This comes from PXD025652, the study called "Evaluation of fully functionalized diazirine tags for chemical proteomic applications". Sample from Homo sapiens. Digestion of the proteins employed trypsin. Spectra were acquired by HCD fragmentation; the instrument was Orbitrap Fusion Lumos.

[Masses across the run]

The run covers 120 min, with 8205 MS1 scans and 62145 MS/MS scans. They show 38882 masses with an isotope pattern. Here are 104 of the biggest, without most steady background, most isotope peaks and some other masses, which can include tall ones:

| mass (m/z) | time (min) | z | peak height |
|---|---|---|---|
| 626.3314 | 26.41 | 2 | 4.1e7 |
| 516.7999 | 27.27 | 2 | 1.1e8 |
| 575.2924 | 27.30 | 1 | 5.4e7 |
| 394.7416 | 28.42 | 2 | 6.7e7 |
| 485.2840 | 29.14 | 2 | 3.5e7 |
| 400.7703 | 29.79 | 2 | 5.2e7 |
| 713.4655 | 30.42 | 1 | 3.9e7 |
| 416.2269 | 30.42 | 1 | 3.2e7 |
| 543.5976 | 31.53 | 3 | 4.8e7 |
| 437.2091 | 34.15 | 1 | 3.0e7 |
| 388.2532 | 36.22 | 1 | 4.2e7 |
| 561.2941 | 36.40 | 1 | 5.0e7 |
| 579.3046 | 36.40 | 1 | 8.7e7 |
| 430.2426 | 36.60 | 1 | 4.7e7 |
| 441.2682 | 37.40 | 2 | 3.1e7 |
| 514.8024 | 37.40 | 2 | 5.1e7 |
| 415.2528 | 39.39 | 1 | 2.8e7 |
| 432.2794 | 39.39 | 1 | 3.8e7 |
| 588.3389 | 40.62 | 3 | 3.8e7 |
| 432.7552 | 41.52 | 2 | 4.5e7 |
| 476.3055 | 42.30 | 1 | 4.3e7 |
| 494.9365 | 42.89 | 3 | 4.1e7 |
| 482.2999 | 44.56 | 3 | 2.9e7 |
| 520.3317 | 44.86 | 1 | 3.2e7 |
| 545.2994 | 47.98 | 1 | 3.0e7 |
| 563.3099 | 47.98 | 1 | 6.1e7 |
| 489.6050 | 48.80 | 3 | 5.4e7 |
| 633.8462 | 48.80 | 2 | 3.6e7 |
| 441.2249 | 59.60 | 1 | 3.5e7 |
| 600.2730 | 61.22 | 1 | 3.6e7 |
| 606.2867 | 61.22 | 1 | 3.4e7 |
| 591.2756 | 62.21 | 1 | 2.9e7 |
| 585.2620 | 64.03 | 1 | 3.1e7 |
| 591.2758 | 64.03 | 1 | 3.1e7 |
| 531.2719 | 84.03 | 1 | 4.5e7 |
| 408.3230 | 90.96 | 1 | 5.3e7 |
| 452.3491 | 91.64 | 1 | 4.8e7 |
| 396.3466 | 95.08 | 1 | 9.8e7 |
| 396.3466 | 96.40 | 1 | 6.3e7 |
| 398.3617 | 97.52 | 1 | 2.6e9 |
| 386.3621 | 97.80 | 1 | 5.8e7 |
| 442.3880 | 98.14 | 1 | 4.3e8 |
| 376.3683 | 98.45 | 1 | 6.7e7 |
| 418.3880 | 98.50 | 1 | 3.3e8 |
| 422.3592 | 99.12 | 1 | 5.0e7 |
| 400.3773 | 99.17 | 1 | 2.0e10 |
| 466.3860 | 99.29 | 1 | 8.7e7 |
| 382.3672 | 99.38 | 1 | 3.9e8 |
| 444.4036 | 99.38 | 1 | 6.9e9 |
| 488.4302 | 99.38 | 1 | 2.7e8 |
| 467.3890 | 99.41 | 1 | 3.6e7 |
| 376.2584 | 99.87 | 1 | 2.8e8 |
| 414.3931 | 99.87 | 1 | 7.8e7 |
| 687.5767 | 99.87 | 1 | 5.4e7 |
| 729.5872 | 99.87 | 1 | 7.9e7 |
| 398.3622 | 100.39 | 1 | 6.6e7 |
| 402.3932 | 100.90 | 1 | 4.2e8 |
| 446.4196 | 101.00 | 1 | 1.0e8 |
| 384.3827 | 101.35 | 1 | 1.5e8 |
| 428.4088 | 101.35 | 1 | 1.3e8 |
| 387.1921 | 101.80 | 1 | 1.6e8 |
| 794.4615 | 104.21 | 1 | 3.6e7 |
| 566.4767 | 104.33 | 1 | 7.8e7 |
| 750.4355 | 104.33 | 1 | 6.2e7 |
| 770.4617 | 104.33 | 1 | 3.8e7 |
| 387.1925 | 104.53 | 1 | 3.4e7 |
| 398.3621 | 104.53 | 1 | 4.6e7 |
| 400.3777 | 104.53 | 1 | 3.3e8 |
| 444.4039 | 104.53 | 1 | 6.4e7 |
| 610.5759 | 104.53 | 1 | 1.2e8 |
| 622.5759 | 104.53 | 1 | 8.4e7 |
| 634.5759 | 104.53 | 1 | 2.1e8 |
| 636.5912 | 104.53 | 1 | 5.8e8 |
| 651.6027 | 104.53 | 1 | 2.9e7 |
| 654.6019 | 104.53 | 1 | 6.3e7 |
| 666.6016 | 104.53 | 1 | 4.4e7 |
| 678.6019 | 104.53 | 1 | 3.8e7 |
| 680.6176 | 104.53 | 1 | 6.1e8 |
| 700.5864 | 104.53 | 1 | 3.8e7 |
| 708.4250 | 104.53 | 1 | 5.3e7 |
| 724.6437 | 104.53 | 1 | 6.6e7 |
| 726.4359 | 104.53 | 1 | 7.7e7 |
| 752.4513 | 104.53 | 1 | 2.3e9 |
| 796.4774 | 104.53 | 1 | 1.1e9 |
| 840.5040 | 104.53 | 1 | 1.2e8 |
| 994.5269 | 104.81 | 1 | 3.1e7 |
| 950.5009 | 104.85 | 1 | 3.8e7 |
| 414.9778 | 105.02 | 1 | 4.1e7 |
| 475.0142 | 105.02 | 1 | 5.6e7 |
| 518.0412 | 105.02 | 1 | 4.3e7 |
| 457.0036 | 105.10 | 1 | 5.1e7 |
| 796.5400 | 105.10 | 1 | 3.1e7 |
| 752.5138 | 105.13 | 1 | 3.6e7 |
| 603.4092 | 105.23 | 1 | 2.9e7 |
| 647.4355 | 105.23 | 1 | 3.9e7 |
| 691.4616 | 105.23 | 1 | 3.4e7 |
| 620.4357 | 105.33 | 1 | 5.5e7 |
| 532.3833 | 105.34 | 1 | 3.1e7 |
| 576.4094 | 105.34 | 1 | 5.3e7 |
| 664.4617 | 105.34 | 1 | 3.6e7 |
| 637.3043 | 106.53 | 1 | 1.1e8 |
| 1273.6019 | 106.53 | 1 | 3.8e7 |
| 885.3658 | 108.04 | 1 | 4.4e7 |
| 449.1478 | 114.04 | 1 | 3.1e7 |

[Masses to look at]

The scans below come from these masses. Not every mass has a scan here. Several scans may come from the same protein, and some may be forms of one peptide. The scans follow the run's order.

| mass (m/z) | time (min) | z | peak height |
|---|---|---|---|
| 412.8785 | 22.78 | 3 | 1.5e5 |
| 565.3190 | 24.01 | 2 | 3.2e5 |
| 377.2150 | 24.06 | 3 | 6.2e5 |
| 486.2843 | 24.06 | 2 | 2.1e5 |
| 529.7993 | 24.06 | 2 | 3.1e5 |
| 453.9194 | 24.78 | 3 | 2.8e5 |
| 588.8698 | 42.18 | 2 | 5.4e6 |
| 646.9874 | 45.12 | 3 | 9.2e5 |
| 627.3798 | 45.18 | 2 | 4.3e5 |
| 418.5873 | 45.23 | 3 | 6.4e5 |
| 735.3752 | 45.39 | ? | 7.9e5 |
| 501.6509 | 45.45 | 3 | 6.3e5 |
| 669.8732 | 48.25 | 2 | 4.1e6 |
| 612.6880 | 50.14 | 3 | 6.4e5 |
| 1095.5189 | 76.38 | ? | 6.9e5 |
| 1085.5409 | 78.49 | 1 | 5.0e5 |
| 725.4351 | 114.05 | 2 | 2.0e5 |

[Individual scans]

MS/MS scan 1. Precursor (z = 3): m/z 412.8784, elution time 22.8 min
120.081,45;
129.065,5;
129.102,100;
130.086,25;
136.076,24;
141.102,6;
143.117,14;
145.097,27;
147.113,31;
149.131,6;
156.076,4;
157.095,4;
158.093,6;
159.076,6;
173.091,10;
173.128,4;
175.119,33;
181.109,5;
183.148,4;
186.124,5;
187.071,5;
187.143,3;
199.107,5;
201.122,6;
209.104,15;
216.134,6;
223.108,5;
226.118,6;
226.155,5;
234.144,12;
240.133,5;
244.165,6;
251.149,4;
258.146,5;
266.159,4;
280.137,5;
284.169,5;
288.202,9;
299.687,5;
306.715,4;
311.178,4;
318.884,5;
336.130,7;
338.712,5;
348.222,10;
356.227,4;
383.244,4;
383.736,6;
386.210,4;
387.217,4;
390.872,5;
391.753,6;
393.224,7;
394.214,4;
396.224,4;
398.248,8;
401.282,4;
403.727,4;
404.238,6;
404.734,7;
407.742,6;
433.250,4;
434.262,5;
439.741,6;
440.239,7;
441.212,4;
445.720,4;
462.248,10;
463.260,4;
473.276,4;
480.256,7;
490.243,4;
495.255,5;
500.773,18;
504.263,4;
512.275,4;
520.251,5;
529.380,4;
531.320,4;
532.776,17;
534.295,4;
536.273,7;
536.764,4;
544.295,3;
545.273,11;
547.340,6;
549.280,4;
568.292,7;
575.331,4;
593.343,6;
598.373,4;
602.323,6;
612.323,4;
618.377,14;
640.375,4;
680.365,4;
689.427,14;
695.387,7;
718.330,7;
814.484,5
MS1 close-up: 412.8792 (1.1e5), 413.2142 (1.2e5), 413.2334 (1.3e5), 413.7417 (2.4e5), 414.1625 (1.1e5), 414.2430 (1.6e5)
Assignments:
y1 +R: 175.119
y2 +I: 288.202
y3 +I: 401.282
y4 +K: 529.380
y5^2+ +M[+15.9949]: 338.712
y6^2+ +D: 396.224
y7^2+ +S: 439.741
y8^2+ +E: 504.263
y9^2+ +G: 532.776
y10^2+ +A: 568.292
b2 +TA: 173.091
y1-NH3: 158.093
y5-CH4SO^2+: 306.715
y6-H2O^2+: 387.217
y7-CH4SO^2+: 407.742
y8-H2O^2+: 495.255
y9-CH4SO^2+: 500.773
a2: 145.097
Sequence: TAGESDM[+15.9949]KIIR (prob. 0.99)
Likely interfering peptide: HAALSLSK (2+), giving y1 147.113, b2 209.104, y2 234.144, b4 393.224, y4 434.262, b5 480.256, b6 593.343, y6 618.377

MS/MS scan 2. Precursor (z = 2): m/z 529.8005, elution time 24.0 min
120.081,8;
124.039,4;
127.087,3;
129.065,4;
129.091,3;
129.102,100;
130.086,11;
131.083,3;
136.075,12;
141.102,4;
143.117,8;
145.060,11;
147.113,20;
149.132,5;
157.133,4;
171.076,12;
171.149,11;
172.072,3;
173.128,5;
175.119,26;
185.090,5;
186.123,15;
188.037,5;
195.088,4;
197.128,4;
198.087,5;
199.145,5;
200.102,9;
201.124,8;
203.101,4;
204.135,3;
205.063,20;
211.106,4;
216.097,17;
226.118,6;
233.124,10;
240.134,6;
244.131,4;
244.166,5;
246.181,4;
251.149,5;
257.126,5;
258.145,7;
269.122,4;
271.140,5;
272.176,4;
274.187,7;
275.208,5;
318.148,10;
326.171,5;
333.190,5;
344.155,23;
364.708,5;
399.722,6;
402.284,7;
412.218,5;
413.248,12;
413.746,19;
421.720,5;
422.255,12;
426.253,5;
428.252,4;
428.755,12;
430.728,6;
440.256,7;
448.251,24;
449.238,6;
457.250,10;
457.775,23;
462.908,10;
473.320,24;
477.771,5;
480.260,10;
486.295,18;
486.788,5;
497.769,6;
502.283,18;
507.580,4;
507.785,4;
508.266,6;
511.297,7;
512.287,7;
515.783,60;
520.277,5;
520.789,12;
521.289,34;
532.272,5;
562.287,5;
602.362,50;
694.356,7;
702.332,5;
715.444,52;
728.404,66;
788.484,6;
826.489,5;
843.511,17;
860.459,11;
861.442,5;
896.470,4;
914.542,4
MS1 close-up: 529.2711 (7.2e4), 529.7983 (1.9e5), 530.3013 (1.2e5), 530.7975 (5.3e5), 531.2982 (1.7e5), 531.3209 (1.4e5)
Assignments:
y1 +R: 175.119
y2 +V: 274.187
y3 +K: 402.284
y4 +A: 473.320
y5 +E: 602.362
y6 +L: 715.444
y7 +Q: 843.511
y7^2+: 422.255
y8 +A: 914.542
y8^2+: 457.775
b2 +SG: 145.060
b3 +A: 216.097
b4 +Q: 344.155
y7-H2O^2+: 413.248
y7-NH3^2+: 413.746
y9-NH3^2+: 477.771
b3-H2O: 198.087
precursor-NH3^2+: 521.289
internal GAQ: 257.126
internal EAKV: 428.252
Sequence: SGAQLEAKVR (prob. 0.99)

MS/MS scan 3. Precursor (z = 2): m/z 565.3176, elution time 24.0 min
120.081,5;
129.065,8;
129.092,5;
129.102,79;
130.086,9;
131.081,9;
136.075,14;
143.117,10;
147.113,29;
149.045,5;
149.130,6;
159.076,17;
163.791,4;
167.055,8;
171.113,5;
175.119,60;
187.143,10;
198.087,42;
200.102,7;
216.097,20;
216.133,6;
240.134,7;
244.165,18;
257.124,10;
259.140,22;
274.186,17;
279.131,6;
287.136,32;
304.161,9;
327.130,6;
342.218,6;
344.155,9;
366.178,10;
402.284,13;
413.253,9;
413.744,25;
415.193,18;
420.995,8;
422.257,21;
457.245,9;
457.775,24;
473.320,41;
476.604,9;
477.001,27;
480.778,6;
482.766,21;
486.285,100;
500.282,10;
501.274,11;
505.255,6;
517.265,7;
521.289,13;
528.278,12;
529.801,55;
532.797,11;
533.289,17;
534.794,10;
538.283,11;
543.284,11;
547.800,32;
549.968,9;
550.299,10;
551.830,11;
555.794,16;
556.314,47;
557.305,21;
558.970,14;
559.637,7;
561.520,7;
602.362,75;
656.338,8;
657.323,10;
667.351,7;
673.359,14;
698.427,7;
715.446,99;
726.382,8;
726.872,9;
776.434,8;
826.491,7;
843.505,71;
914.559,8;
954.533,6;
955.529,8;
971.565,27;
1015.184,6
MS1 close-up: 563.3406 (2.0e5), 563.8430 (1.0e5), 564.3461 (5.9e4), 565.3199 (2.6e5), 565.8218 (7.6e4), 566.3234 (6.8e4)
Against scan 2, this peptide measures about 71.03 Da heavier. Shared peaks include that scan's y2, y3, y4, y5, y6, y7, y7^2+ and y8^2+. Shifted by that mass: that scan's b2 to 216.097 (b3 here), b3 to 287.136 (b4 here), b4 to 415.193 (b5 here).
Assignments:
y1 +R: 175.119
y2 +V: 274.186
y3 +K: 402.284
y4 +A: 473.320
y5 +E: 602.362
y6 +L: 715.446
y7 +Q: 843.505
y7^2+: 422.257
y8^2+ +A: 457.775
y9 +G: 971.565
y9^2+: 486.285
y10^2+ +S: 529.801
b2 +AS: 159.076
b3 +G: 216.097
b4 +A: 287.136
b5 +Q: 415.193
b6 +L: 528.278
b7 +E: 657.323
b10 +AKV: 955.529
y6-NH3: 698.427
y7-H2O^2+: 413.253
y7-NH3^2+: 413.744
y9-NH3: 954.533
y10-NH3^2+: 521.289
b3-H2O: 198.087
a2: 131.081
a4: 259.140
a6: 500.282
precursor-H2O^2+: 556.314
internal GA: 129.065
internal AQ: 200.102
internal GAQ: 257.124
internal SGAQ: 344.155
Sequence: ASGAQLEAKVR (prob. 0.99)

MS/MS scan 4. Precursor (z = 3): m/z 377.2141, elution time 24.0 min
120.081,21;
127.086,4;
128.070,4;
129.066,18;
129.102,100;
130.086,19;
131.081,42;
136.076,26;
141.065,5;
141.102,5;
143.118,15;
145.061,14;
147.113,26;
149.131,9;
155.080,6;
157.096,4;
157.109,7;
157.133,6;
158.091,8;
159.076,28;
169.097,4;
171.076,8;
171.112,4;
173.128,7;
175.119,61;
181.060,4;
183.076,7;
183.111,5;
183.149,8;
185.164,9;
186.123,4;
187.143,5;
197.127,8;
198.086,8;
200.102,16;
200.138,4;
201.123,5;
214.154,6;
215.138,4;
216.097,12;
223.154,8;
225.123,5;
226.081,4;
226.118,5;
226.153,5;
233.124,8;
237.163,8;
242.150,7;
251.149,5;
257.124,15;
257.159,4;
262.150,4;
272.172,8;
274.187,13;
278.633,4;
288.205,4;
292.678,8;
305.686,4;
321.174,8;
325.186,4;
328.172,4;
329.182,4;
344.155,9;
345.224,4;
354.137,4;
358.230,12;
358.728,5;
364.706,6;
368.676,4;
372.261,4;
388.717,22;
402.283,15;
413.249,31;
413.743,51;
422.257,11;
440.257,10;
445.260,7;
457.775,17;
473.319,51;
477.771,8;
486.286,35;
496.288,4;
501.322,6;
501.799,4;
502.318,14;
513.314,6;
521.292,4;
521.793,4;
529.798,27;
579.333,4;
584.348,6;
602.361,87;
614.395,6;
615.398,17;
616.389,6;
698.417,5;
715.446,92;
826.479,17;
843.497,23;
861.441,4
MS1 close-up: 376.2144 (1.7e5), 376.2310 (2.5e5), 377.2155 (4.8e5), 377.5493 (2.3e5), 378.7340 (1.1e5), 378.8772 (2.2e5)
The same neutral mass as scan 3, in a different charge state and at about the same time. Recurring here: that scan's y4, y5, y6, y7, y7^2+, y8^2+, y9^2+ and y10^2+.
Assignments:
y1 +R: 175.119
y2 +V: 274.187
y3 +K: 402.283
y4 +A: 473.319
y4^2+: 237.163
y5 +E: 602.361
y6 +L: 715.446
y6^2+: 358.230
y7 +Q: 843.497
y7^2+: 422.257
y8^2+ +A: 457.775
y9^2+ +G: 486.286
y10^2+ +S: 529.798
b2 +AS: 159.076
b3 +G: 216.097
y1-H2O: 157.109
y1-NH3: 158.091
y2-NH3: 257.159
y5-H2O: 584.348
y5-H2O^2+: 292.678
y6-NH3: 698.417
y7-NH3: 826.479
y7-H2O^2+: 413.249
y7-NH3^2+: 413.743
y9-NH3^2+: 477.771
y10-NH3^2+: 521.292
b2-H2O: 141.065
b3-H2O: 198.086
a2: 131.081
internal GA: 129.066
internal SG: 145.061
internal AQ: 200.102
internal AK: 200.138
internal QL-CO: 214.154
internal QL: 242.150
internal GAQ: 257.124
internal EAK: 329.182
internal SGAQ: 344.155
y10-NH3^2+ M+1: 521.793
Sequence: ASGAQLEAKVR (prob. 0.99)

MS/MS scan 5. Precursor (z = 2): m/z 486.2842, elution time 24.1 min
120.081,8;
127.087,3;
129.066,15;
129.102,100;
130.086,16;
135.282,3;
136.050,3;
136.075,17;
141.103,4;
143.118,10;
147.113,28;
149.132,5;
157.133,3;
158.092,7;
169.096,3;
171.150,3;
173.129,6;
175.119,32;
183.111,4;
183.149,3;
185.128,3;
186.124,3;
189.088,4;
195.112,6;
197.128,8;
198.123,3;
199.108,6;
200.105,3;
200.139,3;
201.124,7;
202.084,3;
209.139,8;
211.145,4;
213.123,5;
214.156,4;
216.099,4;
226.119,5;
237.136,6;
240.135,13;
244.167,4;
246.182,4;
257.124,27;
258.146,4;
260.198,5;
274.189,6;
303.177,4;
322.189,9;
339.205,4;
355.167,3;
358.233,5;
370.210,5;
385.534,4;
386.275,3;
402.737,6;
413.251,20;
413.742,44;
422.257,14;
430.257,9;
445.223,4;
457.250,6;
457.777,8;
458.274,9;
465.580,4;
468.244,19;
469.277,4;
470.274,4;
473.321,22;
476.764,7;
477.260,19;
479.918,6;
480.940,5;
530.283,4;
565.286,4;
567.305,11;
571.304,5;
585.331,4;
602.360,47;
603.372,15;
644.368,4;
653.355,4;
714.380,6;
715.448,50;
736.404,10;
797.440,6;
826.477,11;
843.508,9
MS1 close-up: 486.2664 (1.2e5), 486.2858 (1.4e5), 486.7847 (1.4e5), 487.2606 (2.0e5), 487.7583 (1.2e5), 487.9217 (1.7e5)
Against scan 2, this peptide measures about 87.03 Da lighter. The two peak together, so the shorter may have broken off the longer in the ion source. Shared peaks include scan 2's y1, y2, y4, y5, y6, y7, y7^2+ and y8^2+. Shifted by that mass: scan 2's b3 to 129.066 (b2 here), b4 to 257.124 (b3 here).
Assignments:
y1 +R: 175.119
y2 +V: 274.189
y4 +AK: 473.321
y5 +E: 602.360
y6 +L: 715.448
y6^2+: 358.233
y7 +Q: 843.508
y7^2+: 422.257
y8^2+ +A: 457.777
b2 +GA: 129.066
b3 +Q: 257.124
b4 +L: 370.210
y1-NH3: 158.092
y5-NH3: 585.331
y7-NH3: 826.477
y7-H2O^2+: 413.251
y7-NH3^2+: 413.742
Sequence: GAQLEAKVR (prob. 0.99)

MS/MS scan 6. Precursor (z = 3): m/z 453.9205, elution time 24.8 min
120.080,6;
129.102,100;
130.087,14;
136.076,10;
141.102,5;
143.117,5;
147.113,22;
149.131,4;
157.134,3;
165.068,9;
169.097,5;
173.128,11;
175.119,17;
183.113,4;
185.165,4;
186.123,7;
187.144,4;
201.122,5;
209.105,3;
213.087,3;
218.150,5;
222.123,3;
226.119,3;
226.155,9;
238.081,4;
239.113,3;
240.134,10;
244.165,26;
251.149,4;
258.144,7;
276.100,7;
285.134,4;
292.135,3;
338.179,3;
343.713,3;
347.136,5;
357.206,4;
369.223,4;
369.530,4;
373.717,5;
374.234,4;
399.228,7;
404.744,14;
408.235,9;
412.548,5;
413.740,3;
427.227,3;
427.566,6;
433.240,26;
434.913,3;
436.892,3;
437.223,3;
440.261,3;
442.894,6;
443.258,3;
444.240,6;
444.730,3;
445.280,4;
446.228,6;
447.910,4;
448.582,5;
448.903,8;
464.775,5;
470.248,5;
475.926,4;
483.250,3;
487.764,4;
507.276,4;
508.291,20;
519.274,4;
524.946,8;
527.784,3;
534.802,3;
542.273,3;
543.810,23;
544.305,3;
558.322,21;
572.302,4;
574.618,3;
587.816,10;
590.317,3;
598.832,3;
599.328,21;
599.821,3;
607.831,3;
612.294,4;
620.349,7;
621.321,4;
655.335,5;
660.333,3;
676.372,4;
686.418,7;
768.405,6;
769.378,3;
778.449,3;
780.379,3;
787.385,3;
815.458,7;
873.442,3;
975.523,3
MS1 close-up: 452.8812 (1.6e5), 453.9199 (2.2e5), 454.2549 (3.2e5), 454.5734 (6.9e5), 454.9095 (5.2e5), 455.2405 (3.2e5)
Assignments:
y1 +K: 147.113
y4^2+ +VLQ: 244.165
y8^2+: 487.764
y9^2+ +L: 544.305
y10^2+ +S: 587.816
y11^3+ +K: 434.913
b2 +GK: 186.123
b8: 873.442
b8^2+: 437.223
y1-H2O: 129.102
y1-NH3: 130.087
y2-NH3: 258.144
b2-NH3: 169.097
precursor-H2O^3+: 447.910
Sequence: GKSLKDEDVLQK (prob. 0.90)

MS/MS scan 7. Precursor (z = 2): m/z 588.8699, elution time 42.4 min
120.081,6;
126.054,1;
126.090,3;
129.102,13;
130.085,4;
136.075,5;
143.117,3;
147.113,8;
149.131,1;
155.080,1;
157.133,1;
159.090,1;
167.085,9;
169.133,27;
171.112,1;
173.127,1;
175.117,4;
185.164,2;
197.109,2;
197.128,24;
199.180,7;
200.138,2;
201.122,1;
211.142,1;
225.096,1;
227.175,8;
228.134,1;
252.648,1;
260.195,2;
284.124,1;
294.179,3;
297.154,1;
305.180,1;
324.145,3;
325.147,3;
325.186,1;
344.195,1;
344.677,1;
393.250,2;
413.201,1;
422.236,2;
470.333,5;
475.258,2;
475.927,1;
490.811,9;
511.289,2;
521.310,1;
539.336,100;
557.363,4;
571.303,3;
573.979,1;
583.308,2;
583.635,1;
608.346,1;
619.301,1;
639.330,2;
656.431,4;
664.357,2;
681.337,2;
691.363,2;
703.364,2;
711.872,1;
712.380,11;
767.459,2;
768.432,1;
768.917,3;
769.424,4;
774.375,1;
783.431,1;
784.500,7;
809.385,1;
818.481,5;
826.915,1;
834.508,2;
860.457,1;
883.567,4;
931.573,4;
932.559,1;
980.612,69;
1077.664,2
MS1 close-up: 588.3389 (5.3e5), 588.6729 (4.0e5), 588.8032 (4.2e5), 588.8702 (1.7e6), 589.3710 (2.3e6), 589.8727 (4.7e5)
Assignments:
y1 +K: 147.113
y2 +I: 260.195
y4 +PL: 470.333
y5 +S: 557.363
y6 +V: 656.431
y7 +Q: 784.500
y8 +V: 883.567
y9 +P: 980.612
y9^2+: 490.811
y10 +P: 1077.664
y10^2+: 539.336
b2 +VP: 197.128
b3 +P: 294.179
b4 +V: 393.250
b5 +Q: 521.310
y1-H2O: 129.102
y1-NH3: 130.085
y7-NH3: 767.459
a2: 169.133
internal LI-CO: 199.180
internal VQ-CO: 200.138
internal PL: 211.142
internal LI: 227.175
internal VQ: 228.134
internal PVQ: 325.186
internal PPVQ: 422.236
internal PVQVS: 511.289
Sequence: VPPVQVSPLIK (prob. 0.99)

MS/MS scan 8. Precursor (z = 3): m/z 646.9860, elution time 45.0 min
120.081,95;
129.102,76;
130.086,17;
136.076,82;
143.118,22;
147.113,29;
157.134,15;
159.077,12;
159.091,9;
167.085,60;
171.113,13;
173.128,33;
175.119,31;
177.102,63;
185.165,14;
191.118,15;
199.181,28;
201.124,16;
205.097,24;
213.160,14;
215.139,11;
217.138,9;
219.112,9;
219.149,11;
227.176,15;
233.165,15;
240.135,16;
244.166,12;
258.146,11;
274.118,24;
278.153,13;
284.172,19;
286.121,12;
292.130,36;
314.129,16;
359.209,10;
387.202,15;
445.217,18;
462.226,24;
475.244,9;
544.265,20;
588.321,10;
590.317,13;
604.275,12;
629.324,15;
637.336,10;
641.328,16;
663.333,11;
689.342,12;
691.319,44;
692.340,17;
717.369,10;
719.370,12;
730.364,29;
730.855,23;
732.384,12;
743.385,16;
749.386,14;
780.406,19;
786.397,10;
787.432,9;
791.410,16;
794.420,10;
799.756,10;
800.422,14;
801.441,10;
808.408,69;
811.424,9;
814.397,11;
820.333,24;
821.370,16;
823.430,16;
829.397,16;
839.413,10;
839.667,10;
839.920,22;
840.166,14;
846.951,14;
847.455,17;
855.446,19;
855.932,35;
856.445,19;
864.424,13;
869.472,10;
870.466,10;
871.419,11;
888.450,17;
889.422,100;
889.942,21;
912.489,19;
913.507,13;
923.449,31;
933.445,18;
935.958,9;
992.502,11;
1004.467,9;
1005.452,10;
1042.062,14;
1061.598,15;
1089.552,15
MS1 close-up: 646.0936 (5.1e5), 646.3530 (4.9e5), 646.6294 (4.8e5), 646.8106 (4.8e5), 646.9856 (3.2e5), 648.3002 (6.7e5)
Assignments:
y1 +R: 175.119
b2 +GF: 205.097
b8: 923.449
a2: 177.102
imm F: 120.081
imm W: 159.091
Sequence: GFLTIFEDVSGFGAWHR (prob. 0.30)

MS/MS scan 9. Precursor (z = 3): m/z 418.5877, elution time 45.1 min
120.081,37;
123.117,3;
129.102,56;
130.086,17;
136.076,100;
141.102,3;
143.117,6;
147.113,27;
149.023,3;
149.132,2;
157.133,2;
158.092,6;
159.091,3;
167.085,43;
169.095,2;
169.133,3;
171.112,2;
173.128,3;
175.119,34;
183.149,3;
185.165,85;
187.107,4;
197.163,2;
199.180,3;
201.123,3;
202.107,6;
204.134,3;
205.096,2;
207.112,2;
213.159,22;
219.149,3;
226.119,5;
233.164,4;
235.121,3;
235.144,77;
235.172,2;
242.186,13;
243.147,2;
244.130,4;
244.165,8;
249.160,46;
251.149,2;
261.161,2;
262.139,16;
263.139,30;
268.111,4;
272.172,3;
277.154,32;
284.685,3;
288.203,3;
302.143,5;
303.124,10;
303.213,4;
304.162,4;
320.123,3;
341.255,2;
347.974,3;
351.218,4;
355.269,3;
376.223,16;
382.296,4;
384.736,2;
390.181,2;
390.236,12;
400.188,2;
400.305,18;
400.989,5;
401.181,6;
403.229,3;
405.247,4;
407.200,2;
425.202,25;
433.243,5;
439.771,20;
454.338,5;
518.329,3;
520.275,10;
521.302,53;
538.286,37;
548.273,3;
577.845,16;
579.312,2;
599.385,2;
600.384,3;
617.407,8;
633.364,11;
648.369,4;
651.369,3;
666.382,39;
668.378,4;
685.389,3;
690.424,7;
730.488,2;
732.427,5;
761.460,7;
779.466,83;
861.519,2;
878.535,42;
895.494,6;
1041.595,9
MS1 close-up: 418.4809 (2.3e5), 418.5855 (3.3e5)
Assignments:
y1 +K: 147.113
y2 +D: 262.139
y3 +Y: 425.202
y4 +L: 538.286
y5 +K: 666.382
y6 +L: 779.466
y6^2+: 390.236
y7 +V: 878.535
y7^2+: 439.771
y8 +Y: 1041.595
y8^2+: 521.302
y9^2+ +L: 577.845
b2 +VL: 213.159
b3 +Y: 376.223
y1-H2O: 129.102
y1-NH3: 130.086
y2-H2O: 244.130
y4-H2O: 520.275
y5-H2O: 648.369
y6-H2O: 761.460
a2: 185.165
internal YV-CO: 235.144
internal LK: 242.186
internal LY-CO: 249.160
internal YV: 263.139
internal LY: 277.154
internal VLK: 341.255
internal LKL: 355.269
internal KLY: 405.247
internal VLKL: 454.338
internal LKLY: 518.329
imm Y: 136.076
Sequence: VLYVLKLYDK (prob. 0.99)

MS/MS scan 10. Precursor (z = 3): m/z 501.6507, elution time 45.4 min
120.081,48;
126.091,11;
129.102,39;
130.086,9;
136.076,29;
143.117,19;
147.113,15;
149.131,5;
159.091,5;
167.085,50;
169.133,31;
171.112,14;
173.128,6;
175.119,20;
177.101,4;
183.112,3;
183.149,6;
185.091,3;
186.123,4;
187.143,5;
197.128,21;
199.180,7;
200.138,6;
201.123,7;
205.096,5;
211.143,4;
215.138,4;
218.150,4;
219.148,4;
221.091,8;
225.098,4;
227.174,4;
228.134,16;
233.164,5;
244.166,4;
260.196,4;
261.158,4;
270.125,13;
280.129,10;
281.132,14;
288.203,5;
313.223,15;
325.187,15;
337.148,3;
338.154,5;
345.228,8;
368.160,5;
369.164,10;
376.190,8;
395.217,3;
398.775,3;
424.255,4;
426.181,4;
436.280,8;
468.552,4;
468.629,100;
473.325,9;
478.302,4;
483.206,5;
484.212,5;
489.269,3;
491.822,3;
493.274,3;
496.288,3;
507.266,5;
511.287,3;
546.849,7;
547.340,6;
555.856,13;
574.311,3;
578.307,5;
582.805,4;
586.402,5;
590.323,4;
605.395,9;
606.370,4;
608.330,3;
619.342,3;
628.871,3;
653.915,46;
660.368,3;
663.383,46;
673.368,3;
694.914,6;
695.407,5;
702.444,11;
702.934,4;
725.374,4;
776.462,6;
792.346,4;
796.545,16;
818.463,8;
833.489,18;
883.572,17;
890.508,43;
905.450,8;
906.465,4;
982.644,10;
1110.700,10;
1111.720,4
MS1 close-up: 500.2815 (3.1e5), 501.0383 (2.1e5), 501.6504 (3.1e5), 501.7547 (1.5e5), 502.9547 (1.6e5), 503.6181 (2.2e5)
Compared with scan 7, the neutral mass is about 326.21 Da heavier. Shared peaks include scan 7's b2. Shifted by that mass: scan 7's y1 to 473.325 (y4 here), y2 to 586.402 (y5 here), y4 to 796.545 (y7 here), y5 to 883.572 (y8 here), y6 to 982.644 (y9 here).
Assignments:
y1 +R: 175.119
y3 +LG: 345.228
y4 +K: 473.325
y5 +I: 586.402
y7 +PL: 796.545
y7^2+: 398.775
y8 +S: 883.572
y9 +V: 982.644
y9^2+: 491.822
y10 +Q: 1110.700
y10^2+: 555.856
y11^2+ +V: 605.395
y12^2+ +P: 653.915
y12^3+: 436.280
y13^2+ +P: 702.444
y13^3+: 468.629
b2 +VP: 197.128
y10-H2O^2+: 546.849
y10-NH3^2+: 547.340
a2: 169.133
internal PVQ: 325.187
internal PVQV: 424.255
internal PVQVS: 511.287
Sequence: VPPVQVSPLIKLGR (prob. 0.99)

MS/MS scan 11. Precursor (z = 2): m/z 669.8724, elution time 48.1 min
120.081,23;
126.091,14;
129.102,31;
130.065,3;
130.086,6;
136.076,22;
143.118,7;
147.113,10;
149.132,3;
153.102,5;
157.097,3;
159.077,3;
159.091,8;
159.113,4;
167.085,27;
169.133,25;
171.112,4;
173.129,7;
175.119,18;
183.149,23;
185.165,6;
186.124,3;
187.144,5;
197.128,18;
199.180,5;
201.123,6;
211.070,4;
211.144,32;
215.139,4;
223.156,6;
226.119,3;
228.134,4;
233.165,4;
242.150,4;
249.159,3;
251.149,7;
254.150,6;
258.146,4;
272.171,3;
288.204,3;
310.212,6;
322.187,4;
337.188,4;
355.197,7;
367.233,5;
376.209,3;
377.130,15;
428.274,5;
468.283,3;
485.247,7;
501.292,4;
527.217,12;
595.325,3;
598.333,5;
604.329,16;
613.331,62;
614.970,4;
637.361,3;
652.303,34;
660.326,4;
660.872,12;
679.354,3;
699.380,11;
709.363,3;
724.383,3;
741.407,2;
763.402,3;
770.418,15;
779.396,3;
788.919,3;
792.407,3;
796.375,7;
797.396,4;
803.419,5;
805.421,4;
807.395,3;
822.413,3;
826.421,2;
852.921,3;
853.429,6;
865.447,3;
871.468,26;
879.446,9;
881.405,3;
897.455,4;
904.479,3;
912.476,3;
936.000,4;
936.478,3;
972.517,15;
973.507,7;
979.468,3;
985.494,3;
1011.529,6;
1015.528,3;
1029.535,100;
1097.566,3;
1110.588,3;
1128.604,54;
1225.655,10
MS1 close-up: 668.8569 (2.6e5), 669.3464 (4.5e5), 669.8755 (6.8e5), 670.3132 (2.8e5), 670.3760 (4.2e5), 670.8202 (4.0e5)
Assignments:
y1 +R: 175.119
y2 +F: 322.187
y3 +Y: 485.247
y4 +L: 598.333
y5 +T: 699.380
y6 +A: 770.418
y7 +T: 871.468
y8 +T: 972.517
y9 +G: 1029.535
y10 +V: 1128.604
y11 +P: 1225.655
y11^2+: 613.331
b2 +LP: 211.144
b3 +V: 310.212
b4 +G: 367.233
b5 +T: 468.283
b8 +TAT: 741.407
y9-H2O: 1011.529
y10-H2O: 1110.588
y11-H2O^2+: 604.329
a2: 183.149
precursor-H2O^2+: 660.872
internal VG-CO: 129.102
internal VG: 157.097
internal GT: 159.077
internal PV-CO: 169.133
internal TL-CO: 187.144
internal PV: 197.128
internal TL: 215.139
internal PVG: 254.150
internal VGT: 258.146
internal PVGT: 355.197
imm F: 120.081
imm Y: 136.076
Sequence: LPVGTTATLYFR (prob. 0.99)

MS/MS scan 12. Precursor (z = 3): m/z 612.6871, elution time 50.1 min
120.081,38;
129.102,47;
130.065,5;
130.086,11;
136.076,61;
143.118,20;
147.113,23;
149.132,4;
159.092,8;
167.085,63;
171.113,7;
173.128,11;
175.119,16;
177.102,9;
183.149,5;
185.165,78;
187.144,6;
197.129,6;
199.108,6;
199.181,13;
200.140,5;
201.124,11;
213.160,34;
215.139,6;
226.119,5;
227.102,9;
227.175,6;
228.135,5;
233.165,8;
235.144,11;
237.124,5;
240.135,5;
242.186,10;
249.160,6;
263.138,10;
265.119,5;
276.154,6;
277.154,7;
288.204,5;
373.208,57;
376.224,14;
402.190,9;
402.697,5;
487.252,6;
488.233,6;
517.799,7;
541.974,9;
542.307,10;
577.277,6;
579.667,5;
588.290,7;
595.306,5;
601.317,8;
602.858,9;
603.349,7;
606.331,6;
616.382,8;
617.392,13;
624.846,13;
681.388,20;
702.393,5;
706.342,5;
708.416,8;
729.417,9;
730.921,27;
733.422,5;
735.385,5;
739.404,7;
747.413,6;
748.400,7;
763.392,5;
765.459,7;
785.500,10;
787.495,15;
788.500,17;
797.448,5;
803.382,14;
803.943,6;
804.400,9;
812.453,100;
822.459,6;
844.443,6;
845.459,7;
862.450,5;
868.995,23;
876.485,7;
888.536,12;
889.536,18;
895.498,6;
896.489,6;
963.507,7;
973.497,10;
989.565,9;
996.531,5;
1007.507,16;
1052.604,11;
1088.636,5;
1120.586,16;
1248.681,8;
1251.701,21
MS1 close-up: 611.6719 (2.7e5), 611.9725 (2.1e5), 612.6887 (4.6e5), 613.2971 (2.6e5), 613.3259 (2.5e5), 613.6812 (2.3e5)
Relative to scan 9, this peptide measures about 582.30 Da heavier. The peaks in common include scan 9's b2, b3 and y1. Shifted by that mass, divided by the ion's charge: scan 9's y2 to 844.443 (y7 here), y3 to 1007.507 (y8 here), y4 to 1120.586 (y9 here), y5 to 1248.681 (y10 here), y6^2+ to 681.388 (y11^2+ here).
Assignments:
y1 +K: 147.113
y2 +E: 276.154
y3 +P: 373.208
y4 +D: 488.233
y5 +I: 601.317
y6 +K: 729.417
y7 +D: 844.443
y8 +Y: 1007.507
y9 +L: 1120.586
y10 +K: 1248.681
y10^2+: 624.846
y11^2+ +L: 681.388
y12^2+ +V: 730.921
y13^2+ +Y: 812.453
y13^3+: 541.974
y14^2+ +L: 868.995
y14^3+: 579.667
b2 +VL: 213.160
b3 +Y: 376.224
y1-H2O: 129.102
y1-NH3: 130.086
y13-NH3^2+: 803.943
a2: 185.165
internal PE-CO: 199.108
internal PE: 227.102
internal YV-CO: 235.144
internal LK: 242.186
internal LY-CO: 249.160
internal YV: 263.138
internal LY: 277.154
imm Y: 136.076
y13^3+ M+1: 542.307
Sequence: VLYVLKLYDKIDPEK (prob. 0.99)

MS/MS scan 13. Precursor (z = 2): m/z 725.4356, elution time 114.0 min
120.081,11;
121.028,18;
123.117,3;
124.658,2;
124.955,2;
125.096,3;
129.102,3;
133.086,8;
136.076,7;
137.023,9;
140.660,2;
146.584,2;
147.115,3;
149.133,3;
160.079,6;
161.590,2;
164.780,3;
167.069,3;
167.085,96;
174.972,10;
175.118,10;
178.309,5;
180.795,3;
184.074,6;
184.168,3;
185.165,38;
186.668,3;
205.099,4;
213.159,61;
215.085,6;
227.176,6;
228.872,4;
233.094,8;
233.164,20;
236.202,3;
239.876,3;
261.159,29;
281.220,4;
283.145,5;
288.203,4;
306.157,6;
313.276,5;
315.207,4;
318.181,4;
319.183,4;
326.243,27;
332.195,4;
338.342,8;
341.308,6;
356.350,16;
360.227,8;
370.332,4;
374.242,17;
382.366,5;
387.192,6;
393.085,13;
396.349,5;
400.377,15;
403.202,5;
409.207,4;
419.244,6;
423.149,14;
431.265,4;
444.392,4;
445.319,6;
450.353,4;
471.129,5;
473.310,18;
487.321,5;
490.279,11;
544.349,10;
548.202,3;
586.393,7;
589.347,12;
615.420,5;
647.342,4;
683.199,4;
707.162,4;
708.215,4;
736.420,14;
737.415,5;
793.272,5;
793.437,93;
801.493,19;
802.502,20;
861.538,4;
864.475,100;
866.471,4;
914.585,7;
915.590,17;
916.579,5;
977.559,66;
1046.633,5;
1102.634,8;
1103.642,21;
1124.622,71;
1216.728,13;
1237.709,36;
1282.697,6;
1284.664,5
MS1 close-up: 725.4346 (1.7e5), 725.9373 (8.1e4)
Assignments:
y1 +R: 175.118
y2 +M: 306.157
y3 +L: 419.244
y4 +A: 490.279
y5 +V: 589.347
y6 +F: 736.420
y7 +G: 793.437
y8 +A: 864.475
y9 +L: 977.559
y10 +F: 1124.622
y11 +I: 1237.709
b2 +LV: 213.159
b3 +I: 326.243
b4 +F: 473.310
b5 +L: 586.393
a2: 185.165
a4: 445.319
internal IF-CO: 233.164
internal IF: 261.159
internal FVA: 318.181
internal FLA: 332.195
internal VIF: 360.227
internal IFL: 374.242
internal FVAL: 431.265
imm F: 120.081
Sequence: LVIFLAGFVALMR (prob. 0.99)

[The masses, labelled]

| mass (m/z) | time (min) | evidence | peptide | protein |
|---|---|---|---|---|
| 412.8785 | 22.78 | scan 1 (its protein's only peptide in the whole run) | TAGESDM[+15.9949]KIIR | ELOVL5 (rests on one peptide) |
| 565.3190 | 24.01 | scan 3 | ASGAQLEAKVR | TMEM109 |
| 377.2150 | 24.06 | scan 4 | ASGAQLEAKVR | TMEM109 |
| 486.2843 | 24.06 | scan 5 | GAQLEAKVR | TMEM109 |
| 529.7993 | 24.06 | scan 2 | SGAQLEAKVR | TMEM109 |
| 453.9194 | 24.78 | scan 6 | GKSLKDEDVLQK | TECR |
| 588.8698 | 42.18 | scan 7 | VPPVQVSPLIK | ATP5ME |
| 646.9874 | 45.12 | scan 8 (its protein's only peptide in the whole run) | GFLTIFEDVSGFGAWHR (only a guess) | ANLN, if the peptide is right (rests on one peptide) |
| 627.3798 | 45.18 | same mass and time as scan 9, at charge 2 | VLYVLKLYDK | NDUFAB1 |
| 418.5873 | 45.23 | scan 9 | VLYVLKLYDK | NDUFAB1 |
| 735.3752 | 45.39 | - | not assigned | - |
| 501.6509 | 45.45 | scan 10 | VPPVQVSPLIKLGR | ATP5ME |
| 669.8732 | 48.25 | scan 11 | LPVGTTATLYFR | TECR |
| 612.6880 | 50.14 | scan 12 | VLYVLKLYDKIDPEK | NDUFAB1 |
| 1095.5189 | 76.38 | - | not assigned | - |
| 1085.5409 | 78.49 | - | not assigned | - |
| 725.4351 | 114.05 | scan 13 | LVIFLAGFVALMR | TMEM109 |

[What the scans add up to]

- Scans 2, 3, 4, 5 and 13: 4 peptides of Voltage-gated monoatomic cation channel TMEM109 (TMEM109, Q9BVC6). These scans cover residues 165-177 and 207-217 of its 243 residues.
- Scans 6 and 11: 2 peptides of Very-long-chain enoyl-CoA reductase (TECR, Q9NZ01). These scans cover residues 56-79 of its 308 residues.
- Scans 7 and 10: 2 peptides of ATP synthase F(0) complex subunit e, mitochondrial (ATP5ME, P56385). These scans cover residues 2-15 of its 69 residues.
- Scans 9 and 12: 2 peptides of Acyl carrier protein, mitochondrial (NDUFAB1, O14561). These scans cover residues 83-97 of its 156 residues.